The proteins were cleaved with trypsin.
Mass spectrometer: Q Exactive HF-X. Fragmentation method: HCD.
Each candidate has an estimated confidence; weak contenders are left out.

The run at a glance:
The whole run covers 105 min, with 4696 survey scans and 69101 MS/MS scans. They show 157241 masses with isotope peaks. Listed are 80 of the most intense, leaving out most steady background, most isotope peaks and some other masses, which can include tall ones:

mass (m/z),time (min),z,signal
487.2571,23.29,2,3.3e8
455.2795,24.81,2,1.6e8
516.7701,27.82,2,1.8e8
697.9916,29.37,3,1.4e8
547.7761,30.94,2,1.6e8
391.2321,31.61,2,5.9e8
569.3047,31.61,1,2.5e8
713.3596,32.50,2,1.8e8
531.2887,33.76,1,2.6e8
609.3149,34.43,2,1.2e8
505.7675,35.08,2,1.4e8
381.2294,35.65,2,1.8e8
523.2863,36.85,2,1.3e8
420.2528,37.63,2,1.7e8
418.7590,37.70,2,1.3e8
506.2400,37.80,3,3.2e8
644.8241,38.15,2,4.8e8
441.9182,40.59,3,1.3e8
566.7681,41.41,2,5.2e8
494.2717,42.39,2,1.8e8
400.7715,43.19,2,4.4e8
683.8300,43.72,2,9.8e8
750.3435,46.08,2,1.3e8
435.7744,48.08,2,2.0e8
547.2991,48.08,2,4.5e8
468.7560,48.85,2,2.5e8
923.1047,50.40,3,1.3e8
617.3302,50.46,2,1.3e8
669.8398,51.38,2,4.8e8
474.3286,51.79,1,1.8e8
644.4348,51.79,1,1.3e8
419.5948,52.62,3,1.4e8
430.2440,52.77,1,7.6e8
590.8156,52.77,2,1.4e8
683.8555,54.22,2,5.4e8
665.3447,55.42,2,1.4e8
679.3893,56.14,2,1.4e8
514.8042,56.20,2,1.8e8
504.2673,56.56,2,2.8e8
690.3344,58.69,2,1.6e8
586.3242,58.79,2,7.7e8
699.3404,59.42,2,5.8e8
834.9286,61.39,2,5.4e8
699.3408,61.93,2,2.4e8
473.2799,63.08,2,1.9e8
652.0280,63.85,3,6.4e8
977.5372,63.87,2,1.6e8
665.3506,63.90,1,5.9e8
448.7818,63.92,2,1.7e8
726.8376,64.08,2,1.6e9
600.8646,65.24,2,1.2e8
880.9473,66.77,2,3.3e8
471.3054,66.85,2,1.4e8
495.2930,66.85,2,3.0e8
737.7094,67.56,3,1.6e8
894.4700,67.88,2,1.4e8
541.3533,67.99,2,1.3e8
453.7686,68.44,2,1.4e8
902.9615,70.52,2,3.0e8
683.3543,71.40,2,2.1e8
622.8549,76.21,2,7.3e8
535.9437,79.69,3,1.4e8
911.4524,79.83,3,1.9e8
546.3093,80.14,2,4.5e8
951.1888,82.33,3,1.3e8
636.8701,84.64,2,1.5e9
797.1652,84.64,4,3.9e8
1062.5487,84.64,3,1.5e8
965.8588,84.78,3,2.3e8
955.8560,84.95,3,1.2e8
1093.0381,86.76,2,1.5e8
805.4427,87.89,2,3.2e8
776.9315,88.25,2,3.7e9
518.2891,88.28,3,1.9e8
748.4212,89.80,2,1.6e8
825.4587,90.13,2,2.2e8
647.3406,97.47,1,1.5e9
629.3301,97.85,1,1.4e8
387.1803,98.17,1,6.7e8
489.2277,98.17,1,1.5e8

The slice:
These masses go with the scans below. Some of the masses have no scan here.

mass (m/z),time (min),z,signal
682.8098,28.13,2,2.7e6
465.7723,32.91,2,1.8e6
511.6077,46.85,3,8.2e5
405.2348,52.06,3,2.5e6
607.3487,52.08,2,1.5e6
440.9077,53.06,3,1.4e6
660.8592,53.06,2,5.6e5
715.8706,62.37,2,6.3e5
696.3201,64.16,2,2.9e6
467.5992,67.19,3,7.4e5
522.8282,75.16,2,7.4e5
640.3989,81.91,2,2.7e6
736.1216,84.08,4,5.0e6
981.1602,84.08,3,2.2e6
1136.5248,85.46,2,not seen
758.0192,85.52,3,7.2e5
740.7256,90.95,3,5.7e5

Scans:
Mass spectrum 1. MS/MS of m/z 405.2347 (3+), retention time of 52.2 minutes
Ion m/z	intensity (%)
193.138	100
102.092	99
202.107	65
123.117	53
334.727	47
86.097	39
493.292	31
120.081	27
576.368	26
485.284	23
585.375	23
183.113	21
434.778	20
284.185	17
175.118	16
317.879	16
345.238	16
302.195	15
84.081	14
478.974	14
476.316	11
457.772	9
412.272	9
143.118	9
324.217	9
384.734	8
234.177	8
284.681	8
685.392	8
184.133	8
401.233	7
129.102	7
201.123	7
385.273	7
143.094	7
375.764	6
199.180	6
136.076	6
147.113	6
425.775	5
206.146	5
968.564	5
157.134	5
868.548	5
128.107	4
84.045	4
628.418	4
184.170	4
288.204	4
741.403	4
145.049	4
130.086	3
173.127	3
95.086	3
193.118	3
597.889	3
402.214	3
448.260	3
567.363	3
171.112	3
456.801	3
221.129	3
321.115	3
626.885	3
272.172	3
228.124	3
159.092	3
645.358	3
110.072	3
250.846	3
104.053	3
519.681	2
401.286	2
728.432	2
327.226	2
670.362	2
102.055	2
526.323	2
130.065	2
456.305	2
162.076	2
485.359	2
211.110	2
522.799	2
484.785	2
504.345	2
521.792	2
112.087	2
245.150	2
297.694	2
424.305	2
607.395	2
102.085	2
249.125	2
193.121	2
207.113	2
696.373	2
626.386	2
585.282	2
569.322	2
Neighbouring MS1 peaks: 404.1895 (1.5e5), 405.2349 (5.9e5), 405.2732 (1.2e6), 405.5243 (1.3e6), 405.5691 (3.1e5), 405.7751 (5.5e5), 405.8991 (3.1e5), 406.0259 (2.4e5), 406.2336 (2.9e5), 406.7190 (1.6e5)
Assignments: 175.118 y1 +R, 288.204 y2 +I, 401.286 y3 +L, 645.358 y5 +DE, 401.233 y6++ +R, 457.772 y7++ +L, 493.292 y8++ +A, 968.564 y8-NH3, 484.785 y8-NH3++, 211.110 b2-H2O, 102.055 a1, 201.123 a2, 84.045 imm E-H2O, 86.097 imm L/I, 112.087 imm R-NH3
Interpretation: EVALRDELIR
Probability: 90%

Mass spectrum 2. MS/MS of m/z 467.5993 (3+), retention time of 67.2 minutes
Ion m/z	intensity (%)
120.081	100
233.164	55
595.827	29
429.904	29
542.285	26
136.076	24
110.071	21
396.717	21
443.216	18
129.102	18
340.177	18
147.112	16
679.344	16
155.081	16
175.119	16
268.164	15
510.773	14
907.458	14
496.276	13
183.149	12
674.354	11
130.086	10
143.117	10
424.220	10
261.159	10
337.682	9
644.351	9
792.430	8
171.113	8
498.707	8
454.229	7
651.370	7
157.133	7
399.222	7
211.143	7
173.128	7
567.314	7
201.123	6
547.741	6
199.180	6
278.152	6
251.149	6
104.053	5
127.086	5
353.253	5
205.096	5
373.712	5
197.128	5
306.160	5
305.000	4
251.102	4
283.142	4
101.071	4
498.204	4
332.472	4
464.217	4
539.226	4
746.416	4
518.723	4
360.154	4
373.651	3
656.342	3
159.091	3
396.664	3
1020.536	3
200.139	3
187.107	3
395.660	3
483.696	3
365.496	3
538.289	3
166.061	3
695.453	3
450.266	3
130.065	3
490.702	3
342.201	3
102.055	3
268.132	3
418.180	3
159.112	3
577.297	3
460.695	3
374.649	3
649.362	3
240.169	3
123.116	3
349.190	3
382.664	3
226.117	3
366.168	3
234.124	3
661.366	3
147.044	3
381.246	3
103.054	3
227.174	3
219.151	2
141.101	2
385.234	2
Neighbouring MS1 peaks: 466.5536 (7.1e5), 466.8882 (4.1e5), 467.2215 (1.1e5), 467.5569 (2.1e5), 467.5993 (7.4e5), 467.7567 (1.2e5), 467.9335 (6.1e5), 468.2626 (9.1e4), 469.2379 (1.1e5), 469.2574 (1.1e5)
Assignments: -
Interpretation: none found

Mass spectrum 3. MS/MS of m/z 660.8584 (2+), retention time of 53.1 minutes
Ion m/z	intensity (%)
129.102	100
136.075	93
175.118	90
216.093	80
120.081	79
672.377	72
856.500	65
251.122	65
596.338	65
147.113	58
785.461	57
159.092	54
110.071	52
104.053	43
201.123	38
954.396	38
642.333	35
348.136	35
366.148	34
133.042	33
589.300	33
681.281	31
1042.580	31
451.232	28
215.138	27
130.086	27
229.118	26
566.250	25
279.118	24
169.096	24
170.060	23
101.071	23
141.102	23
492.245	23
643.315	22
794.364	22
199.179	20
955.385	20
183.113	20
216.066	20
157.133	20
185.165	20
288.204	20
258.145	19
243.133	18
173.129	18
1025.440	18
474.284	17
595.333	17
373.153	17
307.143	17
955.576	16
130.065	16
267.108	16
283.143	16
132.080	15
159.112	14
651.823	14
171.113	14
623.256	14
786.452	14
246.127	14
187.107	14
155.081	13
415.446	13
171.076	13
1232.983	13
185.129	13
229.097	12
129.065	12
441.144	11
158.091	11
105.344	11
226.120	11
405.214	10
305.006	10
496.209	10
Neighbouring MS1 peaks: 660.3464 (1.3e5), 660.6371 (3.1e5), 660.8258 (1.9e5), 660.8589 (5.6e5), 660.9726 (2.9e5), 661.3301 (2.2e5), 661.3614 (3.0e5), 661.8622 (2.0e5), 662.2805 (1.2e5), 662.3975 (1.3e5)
Assignments: 147.113 y1 +K, 672.377 y7, 785.461 y8 +L, 856.500 y9 +A, 955.576 y10 +V, 595.333 y12++ +FS, 279.118 b2 +MF, 366.148 b3 +S, 129.102 y1-H2O, 130.086 y1-NH3, 201.123 y2-NH3, 348.136 b3-H2O, 251.122 a2, 258.145 int. SVA, 405.214 int. FSVA, 104.053 imm M, 120.081 imm F
Interpretation: MFSVALGGRPSAK
Probability: 99%

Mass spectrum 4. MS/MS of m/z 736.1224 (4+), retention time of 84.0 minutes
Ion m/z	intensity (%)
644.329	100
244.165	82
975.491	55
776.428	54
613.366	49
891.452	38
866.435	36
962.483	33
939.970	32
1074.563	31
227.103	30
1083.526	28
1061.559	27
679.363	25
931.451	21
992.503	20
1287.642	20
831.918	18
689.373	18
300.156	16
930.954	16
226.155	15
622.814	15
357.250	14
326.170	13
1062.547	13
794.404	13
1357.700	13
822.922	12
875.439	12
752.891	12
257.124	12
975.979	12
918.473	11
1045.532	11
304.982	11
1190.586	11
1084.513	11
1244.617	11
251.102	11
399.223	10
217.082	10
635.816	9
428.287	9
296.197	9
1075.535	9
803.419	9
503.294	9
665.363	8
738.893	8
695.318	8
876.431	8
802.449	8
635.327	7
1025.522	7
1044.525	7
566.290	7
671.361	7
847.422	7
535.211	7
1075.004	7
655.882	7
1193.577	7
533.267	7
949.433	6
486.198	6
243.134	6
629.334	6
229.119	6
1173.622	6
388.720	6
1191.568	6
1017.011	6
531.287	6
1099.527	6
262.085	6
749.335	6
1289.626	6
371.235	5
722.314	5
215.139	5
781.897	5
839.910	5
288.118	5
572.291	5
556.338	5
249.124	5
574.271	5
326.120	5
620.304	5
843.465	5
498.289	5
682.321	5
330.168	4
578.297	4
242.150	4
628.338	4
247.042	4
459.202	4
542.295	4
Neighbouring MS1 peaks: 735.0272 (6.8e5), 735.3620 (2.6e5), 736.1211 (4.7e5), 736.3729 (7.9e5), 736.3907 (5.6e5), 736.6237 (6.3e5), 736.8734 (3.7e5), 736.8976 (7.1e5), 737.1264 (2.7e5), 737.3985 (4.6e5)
Assignments: 244.165 y2 +PK, 357.250 y3 +L, 428.287 y4 +A, 556.338 y5 +Q, 613.366 y6 +G, 776.428 y7 +Y, 388.720 y7++, 891.452 y8 +D, 992.503 y9 +T, 671.361 b6, 1244.617 b11, 622.814 b11++, 1357.700 b12 +I, 679.363 b12++, 752.891 b13++ +F, 803.419 b14++ +T, 831.918 b15++ +G, 875.439 b16++ +S, 939.970 b17++ +E, 975.491 b18++ +A, 1083.526 b20++ +TD, 1193.577 b22++ +YG, 226.155 y2-H2O, 1045.532 y10-H2O, 794.404 b14-H2O++, 822.922 b15-H2O++, 866.435 b16-H2O++, 930.954 b17-H2O++, 1017.011 b19-H2O++, 215.139 int. EI-CO, 217.082 int. SE, 229.119 int. VE, 243.134 int. EI, 249.124 int. FT, 257.124 int. GQA, 288.118 int. SEA, 931.451 b17-H2O++ 13C
Interpretation: LSVEEIIAHHDIFTGSEATDYGQALPK
Probability: 99%

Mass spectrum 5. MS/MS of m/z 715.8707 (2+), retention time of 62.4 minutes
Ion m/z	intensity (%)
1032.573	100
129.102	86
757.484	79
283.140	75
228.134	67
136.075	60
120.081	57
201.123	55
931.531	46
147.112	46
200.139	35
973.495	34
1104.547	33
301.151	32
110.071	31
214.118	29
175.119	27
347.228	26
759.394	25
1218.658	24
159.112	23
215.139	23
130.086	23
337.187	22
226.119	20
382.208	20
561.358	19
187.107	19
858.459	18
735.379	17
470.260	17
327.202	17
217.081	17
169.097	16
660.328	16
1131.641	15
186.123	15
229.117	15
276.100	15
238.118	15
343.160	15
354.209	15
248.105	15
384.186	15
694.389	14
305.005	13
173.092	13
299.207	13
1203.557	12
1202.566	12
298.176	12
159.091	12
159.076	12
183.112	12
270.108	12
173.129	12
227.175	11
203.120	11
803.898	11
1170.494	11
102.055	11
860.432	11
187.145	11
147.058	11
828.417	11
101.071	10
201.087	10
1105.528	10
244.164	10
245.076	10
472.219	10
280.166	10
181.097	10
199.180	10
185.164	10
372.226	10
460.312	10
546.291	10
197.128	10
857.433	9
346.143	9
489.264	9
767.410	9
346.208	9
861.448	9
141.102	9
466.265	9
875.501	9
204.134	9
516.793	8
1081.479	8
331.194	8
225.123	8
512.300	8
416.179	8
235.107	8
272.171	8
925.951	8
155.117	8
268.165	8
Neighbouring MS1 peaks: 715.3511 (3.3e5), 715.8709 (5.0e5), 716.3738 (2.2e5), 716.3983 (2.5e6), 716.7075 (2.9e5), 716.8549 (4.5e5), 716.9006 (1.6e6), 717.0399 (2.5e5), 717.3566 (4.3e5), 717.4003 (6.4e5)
Assignments: 147.112 y1 +K, 346.208 y3 +QA, 546.291 y5 +AE, 660.328 y6 +N, 759.394 y7 +V, 858.459 y8 +V, 973.495 y9 +D, 1104.547 y10 +M, 228.134 b3 +GGI, 327.202 b4 +V, 129.102 y1-H2O, 130.086 y1-NH3, 201.123 y2-NH3, 200.139 a3, 299.207 a4, 101.071 imm Q, 102.055 imm E
Interpretation: GGIVMDVVNAEQAK
Probability: 99%

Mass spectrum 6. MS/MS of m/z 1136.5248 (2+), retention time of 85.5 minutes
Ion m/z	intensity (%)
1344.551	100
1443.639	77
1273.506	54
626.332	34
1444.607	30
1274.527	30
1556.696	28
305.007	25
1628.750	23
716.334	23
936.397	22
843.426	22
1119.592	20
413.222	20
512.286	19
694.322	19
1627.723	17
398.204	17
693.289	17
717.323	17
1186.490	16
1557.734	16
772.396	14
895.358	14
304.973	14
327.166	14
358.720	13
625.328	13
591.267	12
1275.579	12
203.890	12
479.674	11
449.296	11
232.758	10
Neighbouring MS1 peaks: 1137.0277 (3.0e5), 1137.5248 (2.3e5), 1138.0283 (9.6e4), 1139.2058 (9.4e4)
Assignments: 693.289 y6, 936.397 y8 +GW, 1186.490 y10 +SY, 1273.506 y11 +S, 1344.551 y12 +A, 1443.639 y13 +V, 1556.696 y14 +L, 1627.723 y15 +A, 716.334 b7, 512.286 int. PMALV
Interpretation: LTDSPMALVASSYGWSGNMER
Probability: 90%

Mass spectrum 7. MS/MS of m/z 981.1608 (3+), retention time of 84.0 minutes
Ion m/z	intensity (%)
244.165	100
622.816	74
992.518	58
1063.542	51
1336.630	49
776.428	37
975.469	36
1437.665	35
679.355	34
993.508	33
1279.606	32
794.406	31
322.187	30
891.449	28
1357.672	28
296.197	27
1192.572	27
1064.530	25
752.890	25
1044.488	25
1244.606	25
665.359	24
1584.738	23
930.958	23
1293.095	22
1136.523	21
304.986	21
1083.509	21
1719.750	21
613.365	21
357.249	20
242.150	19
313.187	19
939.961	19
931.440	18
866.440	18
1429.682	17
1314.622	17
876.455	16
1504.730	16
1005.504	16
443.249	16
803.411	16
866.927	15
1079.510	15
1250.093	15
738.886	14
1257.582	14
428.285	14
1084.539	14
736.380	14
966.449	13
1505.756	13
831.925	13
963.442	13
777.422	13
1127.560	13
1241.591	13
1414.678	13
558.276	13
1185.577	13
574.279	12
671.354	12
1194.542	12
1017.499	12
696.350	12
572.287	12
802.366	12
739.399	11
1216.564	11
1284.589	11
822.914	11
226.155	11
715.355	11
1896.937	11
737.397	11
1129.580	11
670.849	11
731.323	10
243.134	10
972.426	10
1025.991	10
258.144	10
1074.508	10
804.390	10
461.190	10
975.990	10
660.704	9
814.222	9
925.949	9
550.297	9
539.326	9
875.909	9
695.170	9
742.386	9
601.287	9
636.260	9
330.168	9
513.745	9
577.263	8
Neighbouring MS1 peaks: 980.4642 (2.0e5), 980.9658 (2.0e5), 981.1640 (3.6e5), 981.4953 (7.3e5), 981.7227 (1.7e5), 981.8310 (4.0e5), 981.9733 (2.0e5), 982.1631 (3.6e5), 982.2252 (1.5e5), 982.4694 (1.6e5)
Same neutral mass as scan 4, in a different charge state and at about the same time. Recurring here: that scan's b20++, y2, y3, y4, y6, y7, y8 and y9.
Assignments: 244.165 y2 +PK, 357.249 y3 +L, 428.285 y4 +A, 613.365 y6 +GQ, 776.428 y7 +Y, 891.449 y8 +D, 992.518 y9 +T, 1063.542 y10 +A, 1192.572 y11 +E, 1279.606 y12 +S, 1336.630 y13 +G, 1437.665 y14 +T, 1584.738 y15 +F, 1079.510 y20++, 1414.678 y26++, 558.276 b5, 671.354 b6 +I, 1129.580 b10, 1244.606 b11 +D, 622.816 b11++, 679.355 b12++ +I, 752.890 b13++ +F, 803.411 b14++ +T, 831.925 b15++ +G, 939.961 b17++ +SE, 975.469 b18++ +A, 1025.991 b19++ +T, 1083.509 b20++ +D, 1257.582 b23++ +YGQ, 1293.095 b24++ +A, 226.155 y2-H2O, 539.326 y5-NH3, 966.449 y18-H2O++, 1127.560 y21-NH3++, 794.406 b14-H2O++, 822.914 b15-H2O++, 866.440 b16-H2O++, 930.958 b17-H2O++, 1074.508 b20-H2O++, 1284.589 b24-NH3++, 243.134 int. EI, 313.187 int. QAL, 322.187 int. IAH, 461.190 int. AHHD
Interpretation: LSVEEIIAHHDIFTGSEATDYGQALPK
Probability: 99%

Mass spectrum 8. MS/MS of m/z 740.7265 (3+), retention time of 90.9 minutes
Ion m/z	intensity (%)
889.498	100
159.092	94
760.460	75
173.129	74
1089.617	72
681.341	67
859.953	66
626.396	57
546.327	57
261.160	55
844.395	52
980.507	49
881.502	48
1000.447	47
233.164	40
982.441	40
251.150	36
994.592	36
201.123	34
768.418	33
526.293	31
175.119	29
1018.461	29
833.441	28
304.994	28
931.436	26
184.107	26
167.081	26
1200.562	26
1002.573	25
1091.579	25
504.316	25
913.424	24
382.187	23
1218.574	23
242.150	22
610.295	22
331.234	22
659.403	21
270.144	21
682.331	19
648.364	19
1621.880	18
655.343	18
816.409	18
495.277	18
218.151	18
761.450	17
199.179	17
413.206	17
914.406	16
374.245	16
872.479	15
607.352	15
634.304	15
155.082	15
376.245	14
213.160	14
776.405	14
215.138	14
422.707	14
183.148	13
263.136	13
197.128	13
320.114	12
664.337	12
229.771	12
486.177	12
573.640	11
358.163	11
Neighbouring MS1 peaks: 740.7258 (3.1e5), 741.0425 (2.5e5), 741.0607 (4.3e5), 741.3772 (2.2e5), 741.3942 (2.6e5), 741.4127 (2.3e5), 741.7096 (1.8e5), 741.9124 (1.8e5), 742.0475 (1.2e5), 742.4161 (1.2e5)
Assignments: 218.151 y2 +AK, 331.234 y3 +L, 546.327 y5 +SQ, 659.403 y6 +L, 760.460 y7 +T, 889.498 y8 +E, 1002.573 y9 +I, 1089.617 y10 +S, 251.150 b2 +LH, 382.187 b3 +M, 495.277 b4 +L, 610.295 b5 +D, 681.341 b6 +A, 844.395 b7 +Y, 422.707 b7++, 931.436 b8 +S, 1018.461 b9 +S, 1218.574 b11 +IS, 201.123 y2-NH3, 872.479 y8-NH3, 913.424 b8-H2O, 1000.447 b9-H2O, 1200.562 b11-H2O, 816.409 a7, 197.128 int. TL-H2O, 215.138 int. TL, 242.150 int. QL
Interpretation: LHMLDAYSSISIETLSQLAK
Probability: 99%

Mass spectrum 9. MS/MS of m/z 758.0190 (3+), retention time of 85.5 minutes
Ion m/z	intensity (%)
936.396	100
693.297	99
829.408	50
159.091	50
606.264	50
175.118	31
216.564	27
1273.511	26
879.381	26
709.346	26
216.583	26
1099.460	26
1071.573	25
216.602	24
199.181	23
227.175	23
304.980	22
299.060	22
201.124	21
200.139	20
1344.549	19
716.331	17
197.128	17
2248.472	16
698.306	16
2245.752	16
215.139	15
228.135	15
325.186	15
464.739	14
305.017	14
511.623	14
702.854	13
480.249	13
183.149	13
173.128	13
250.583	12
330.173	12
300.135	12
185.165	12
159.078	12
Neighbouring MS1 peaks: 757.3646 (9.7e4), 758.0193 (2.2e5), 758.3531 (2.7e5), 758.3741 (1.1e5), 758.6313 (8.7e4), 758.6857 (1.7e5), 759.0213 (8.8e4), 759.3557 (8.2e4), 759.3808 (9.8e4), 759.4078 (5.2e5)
Same neutral mass as scan 6, in a different charge state and at about the same time. Recurring here: scan 6's b7, y6, y8, y11 and y12.
Assignments: 175.118 y1 +R, 606.264 y5, 693.297 y6 +S, 879.381 y7 +W, 936.396 y8 +G, 1099.460 y9 +Y, 1273.511 y11 +SS, 1344.549 y12 +A, 215.139 b2 +LT, 716.331 b7, 829.408 b8 +L, 197.128 b2-H2O, 698.306 b7-H2O, 300.135 int. PMA, 159.091 imm W
Interpretation: LTDSPMALVASSYGWSGNMER
Probability: 99%

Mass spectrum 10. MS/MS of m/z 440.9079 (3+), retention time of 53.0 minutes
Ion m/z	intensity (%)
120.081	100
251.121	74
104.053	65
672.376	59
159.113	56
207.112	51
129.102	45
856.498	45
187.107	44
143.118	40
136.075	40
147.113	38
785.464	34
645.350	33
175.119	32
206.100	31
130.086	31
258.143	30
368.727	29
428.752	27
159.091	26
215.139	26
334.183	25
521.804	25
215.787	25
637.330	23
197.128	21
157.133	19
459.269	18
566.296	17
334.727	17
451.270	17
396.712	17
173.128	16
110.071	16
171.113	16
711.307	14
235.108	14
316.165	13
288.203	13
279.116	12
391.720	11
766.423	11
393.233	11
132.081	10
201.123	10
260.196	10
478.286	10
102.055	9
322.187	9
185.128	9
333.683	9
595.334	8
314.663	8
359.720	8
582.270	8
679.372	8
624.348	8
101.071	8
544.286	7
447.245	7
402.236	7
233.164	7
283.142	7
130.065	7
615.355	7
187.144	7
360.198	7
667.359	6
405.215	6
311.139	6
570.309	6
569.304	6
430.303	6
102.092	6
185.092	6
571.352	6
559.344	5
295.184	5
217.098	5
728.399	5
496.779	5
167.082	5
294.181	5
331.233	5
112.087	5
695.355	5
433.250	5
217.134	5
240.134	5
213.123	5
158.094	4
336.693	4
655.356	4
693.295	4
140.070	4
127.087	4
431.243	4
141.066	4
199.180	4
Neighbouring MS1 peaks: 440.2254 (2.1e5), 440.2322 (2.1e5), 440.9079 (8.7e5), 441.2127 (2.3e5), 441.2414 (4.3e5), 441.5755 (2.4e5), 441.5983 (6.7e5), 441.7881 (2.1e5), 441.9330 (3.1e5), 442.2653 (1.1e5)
The same neutral mass as scan 3, in a different charge state and at about the same time. Shared peaks include scan 3's b2, y1, y7, y8, y9 and y12++.
Assignments: 147.113 y1 +K, 402.236 y4 +PSA, 615.355 y6 +GR, 672.376 y7 +G, 336.693 y7++, 785.464 y8 +L, 393.233 y8++, 856.498 y9 +A, 428.752 y9++, 478.286 y10++ +V, 521.804 y11++ +S, 595.334 y12++ +F, 279.116 b2 +MF, 129.102 y1-H2O, 130.086 y1-NH3, 201.123 y2-NH3, 655.356 y7-NH3, 251.121 a2, 240.134 int. SVA-H2O, 258.143 int. SVA, 405.215 int. FSVA, 104.053 imm M, 112.087 imm R-NH3, 120.081 imm F
Interpretation: MFSVALGGRPSAK
Probability: 99%

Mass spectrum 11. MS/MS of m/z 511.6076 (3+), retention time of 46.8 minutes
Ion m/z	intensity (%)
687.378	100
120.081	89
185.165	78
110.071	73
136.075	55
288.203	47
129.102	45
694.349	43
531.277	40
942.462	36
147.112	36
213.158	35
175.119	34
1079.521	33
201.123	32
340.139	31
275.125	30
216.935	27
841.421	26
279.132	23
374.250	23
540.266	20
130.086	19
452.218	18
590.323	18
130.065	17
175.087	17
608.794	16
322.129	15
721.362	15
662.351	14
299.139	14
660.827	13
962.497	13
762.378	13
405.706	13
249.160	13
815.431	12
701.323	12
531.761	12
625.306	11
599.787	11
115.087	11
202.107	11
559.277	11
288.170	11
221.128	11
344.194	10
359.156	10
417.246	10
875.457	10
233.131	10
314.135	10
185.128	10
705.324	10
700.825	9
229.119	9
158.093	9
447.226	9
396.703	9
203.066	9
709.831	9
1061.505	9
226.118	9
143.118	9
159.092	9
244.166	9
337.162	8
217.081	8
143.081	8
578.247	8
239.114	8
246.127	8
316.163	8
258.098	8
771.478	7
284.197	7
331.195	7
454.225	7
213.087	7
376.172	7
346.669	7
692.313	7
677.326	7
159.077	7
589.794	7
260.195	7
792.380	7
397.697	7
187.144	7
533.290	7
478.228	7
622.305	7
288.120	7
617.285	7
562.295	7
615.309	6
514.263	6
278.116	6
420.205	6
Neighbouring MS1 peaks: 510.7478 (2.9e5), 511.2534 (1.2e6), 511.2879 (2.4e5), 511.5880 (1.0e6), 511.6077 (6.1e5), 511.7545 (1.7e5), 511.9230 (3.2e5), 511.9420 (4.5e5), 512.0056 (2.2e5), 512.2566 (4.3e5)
Assignments: 147.112 y1 +K, 374.250 y3 +AR, 590.323 y5 +TD, 687.378 y6 +P, 344.194 y6++, 815.431 y7 +Q, 962.497 y8 +F, 589.794 y10++ +TD, 625.306 y11++ +A, 660.827 y12++ +A, 213.158 b2 +VL, 284.197 b3 +A, 129.102 y1-H2O, 130.086 y1-NH3, 185.165 a2, 288.120 int. ATD, 314.135 int. PTD, 359.156 int. AATD, 120.081 imm F
Interpretation: VLAATDFQPTDARK
Probability: 99%

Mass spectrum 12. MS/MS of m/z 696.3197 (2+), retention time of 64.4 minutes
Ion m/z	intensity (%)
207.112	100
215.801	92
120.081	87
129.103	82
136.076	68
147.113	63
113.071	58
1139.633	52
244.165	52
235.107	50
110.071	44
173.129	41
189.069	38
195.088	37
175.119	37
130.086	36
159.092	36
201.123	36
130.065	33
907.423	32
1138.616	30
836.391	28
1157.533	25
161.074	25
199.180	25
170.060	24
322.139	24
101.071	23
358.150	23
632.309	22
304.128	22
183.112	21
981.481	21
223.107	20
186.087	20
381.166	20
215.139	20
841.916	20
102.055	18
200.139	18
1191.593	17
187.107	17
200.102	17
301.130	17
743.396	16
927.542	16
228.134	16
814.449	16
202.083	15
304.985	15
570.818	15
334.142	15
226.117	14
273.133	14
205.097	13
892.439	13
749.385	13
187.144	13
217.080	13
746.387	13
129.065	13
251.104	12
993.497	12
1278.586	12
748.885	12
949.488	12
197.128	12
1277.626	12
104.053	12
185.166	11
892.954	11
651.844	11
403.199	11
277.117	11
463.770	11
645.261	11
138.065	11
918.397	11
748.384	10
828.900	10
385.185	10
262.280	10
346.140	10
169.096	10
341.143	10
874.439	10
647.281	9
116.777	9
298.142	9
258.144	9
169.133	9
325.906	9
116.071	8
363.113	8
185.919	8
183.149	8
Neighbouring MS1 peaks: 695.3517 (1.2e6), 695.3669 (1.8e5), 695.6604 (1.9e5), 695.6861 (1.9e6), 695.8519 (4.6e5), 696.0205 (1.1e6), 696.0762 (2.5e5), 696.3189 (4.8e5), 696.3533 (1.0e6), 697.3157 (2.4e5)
Assignments: 147.113 y1 +K, 244.165 y2 +P, 632.309 y5 +EMQ, 836.391 y7 +GF, 907.423 y8 +A, 1157.533 y10 +SY, 235.107 b2 +SF, 322.139 b3 +S, 129.103 y1-H2O, 130.086 y1-NH3, 304.128 b3-H2O, 207.112 a2, 334.142 int. GFE, 101.071 imm Q, 102.055 imm E, 104.053 imm M, 120.081 imm F, 136.076 imm Y
Interpretation: SFSYAGFEMQPK
Probability: 90%

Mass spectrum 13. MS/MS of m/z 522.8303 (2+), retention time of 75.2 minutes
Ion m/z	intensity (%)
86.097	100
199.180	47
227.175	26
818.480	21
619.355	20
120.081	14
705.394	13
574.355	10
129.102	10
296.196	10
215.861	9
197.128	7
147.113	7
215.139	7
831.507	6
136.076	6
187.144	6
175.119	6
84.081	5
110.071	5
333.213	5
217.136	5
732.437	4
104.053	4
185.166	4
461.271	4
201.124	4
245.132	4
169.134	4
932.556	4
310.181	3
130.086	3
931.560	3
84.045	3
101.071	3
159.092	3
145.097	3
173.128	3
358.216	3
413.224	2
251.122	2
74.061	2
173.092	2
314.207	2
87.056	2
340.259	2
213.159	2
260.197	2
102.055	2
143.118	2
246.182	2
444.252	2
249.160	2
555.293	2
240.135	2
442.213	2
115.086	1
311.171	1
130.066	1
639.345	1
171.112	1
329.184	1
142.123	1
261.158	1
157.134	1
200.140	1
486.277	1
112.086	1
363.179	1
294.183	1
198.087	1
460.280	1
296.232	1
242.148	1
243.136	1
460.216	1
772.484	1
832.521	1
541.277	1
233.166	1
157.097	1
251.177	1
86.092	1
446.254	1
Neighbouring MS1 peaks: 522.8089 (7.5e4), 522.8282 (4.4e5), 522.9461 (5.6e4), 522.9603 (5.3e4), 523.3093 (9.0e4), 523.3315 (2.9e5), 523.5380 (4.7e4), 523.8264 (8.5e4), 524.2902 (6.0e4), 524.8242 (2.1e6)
Assignments: 147.113 y1 +K, 246.182 y2 +V, 333.213 y3 +S, 461.271 y4 +Q, 574.355 y5 +L, 705.394 y6 +M, 818.480 y7 +L, 931.560 y8 +L, 227.175 b2 +LL, 340.259 b3 +L, 129.102 y1-H2O, 130.086 y1-NH3, 199.180 a2, 217.136 int. LM-CO, 242.148 int. LQ, 245.132 int. LM, 358.216 int. LLM, 486.277 int. LMLQ, 84.045 imm Q-NH3, 84.081 imm K-NH3, 86.097 imm L/I, 101.071 imm Q, 104.053 imm M, 932.556 y8 13C
Interpretation: LLLMLQSVK
Probability: 99%

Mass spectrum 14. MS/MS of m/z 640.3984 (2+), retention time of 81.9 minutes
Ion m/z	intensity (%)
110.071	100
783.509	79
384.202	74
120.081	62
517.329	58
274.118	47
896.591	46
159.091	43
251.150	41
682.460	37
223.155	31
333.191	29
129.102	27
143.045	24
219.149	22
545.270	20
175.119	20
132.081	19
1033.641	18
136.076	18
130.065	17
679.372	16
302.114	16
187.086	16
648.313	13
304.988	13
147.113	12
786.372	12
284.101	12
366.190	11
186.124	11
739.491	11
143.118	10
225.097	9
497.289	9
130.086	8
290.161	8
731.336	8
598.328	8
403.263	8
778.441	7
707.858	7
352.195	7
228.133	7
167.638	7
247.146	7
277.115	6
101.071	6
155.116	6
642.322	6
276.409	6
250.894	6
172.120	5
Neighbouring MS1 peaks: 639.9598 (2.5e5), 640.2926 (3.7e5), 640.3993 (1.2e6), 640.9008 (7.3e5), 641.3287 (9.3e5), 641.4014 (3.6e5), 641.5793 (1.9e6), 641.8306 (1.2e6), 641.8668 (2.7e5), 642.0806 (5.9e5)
Assignments: -
Interpretation: unknown

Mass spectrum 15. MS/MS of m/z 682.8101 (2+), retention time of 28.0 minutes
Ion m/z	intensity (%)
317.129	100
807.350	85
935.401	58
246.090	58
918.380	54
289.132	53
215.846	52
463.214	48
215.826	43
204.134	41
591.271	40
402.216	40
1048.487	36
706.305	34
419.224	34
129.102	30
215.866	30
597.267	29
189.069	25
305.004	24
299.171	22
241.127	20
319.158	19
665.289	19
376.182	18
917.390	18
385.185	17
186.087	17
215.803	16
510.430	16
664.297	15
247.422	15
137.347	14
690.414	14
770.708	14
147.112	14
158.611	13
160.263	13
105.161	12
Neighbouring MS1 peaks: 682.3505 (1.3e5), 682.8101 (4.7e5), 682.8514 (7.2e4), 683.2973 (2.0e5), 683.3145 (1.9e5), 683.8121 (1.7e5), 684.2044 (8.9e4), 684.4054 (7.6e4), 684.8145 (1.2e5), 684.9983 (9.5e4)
Assignments: 147.112 y1 +K, 419.224 y5, 591.271 y7 +GD, 706.305 y8 +D, 807.350 y9 +T, 935.401 y10 +Q, 1048.487 y11 +I, 189.069 b2 +MG, 246.090 b3 +G, 317.129 b4 +A, 129.102 y1-H2O, 917.390 y10-H2O, 918.380 y10-NH3, 289.132 a4, 186.087 int. GGA, 299.171 int. GGAI
Interpretation: MGGAIQTDGDGGSAK
Probability: 99%

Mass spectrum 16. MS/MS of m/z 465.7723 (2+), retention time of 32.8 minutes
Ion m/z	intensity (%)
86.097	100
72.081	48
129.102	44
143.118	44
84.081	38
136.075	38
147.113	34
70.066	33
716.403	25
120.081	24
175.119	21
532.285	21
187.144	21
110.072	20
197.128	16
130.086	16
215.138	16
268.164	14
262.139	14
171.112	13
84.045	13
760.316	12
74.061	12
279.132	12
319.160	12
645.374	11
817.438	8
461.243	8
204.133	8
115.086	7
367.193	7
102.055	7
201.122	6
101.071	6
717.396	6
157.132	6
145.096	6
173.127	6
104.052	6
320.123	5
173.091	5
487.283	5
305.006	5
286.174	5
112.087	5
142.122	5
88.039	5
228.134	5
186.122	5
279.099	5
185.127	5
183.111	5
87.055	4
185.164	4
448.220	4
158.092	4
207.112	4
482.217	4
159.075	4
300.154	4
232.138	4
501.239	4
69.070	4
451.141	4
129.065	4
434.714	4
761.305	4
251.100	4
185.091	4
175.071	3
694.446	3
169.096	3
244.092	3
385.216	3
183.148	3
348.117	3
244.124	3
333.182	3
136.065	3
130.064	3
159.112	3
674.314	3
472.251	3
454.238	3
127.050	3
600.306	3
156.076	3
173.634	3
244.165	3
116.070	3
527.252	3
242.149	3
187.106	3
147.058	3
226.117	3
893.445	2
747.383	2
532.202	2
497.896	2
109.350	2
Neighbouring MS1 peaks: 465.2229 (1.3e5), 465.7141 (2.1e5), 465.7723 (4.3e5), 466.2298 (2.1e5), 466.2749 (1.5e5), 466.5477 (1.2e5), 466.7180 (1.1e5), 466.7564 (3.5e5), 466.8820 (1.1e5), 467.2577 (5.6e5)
Assignments: 175.119 y1 +R, 232.138 y2 +G, 461.243 y4 +TQ, 532.285 y5 +A, 645.374 y6 +I, 716.403 y7 +A, 817.438 y8 +T, 215.138 b2 +IT, 286.174 b3 +A, 158.092 y1-NH3, 197.128 b2-H2O, 268.164 b3-H2O, 187.144 a2, 74.061 imm T, 84.045 imm Q-NH3, 86.097 imm L/I, 101.071 imm Q, 112.087 imm R-NH3
Interpretation: ITAIATQGR
Probability: 80%
Lower-ranked matches: ITALATQGR, probability 15%
The I/L forms fit the peaks equally well.

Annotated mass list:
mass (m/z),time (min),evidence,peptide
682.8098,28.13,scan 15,MGGAIQTDGDGGSAK
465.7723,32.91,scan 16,ITAIATQGR (I or L uncertain)
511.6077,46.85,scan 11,VLAATDFQPTDARK
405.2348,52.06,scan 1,EVALRDELIR
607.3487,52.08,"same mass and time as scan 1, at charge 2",EVALRDELIR
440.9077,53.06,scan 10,MFSVALGGRPSAK
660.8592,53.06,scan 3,MFSVALGGRPSAK
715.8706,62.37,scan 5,GGIVMDVVNAEQAK
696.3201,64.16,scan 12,SFSYAGFEMQPK
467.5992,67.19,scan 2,unknown
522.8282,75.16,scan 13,LLLMLQSVK
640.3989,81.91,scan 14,unknown
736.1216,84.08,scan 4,LSVEEIIAHHDIFTGSEATDYGQALPK
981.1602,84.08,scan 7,LSVEEIIAHHDIFTGSEATDYGQALPK
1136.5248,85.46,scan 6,LTDSPMALVASSYGWSGNMER
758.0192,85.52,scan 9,LTDSPMALVASSYGWSGNMER
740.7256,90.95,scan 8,LHMLDAYSSISIETLSQLAK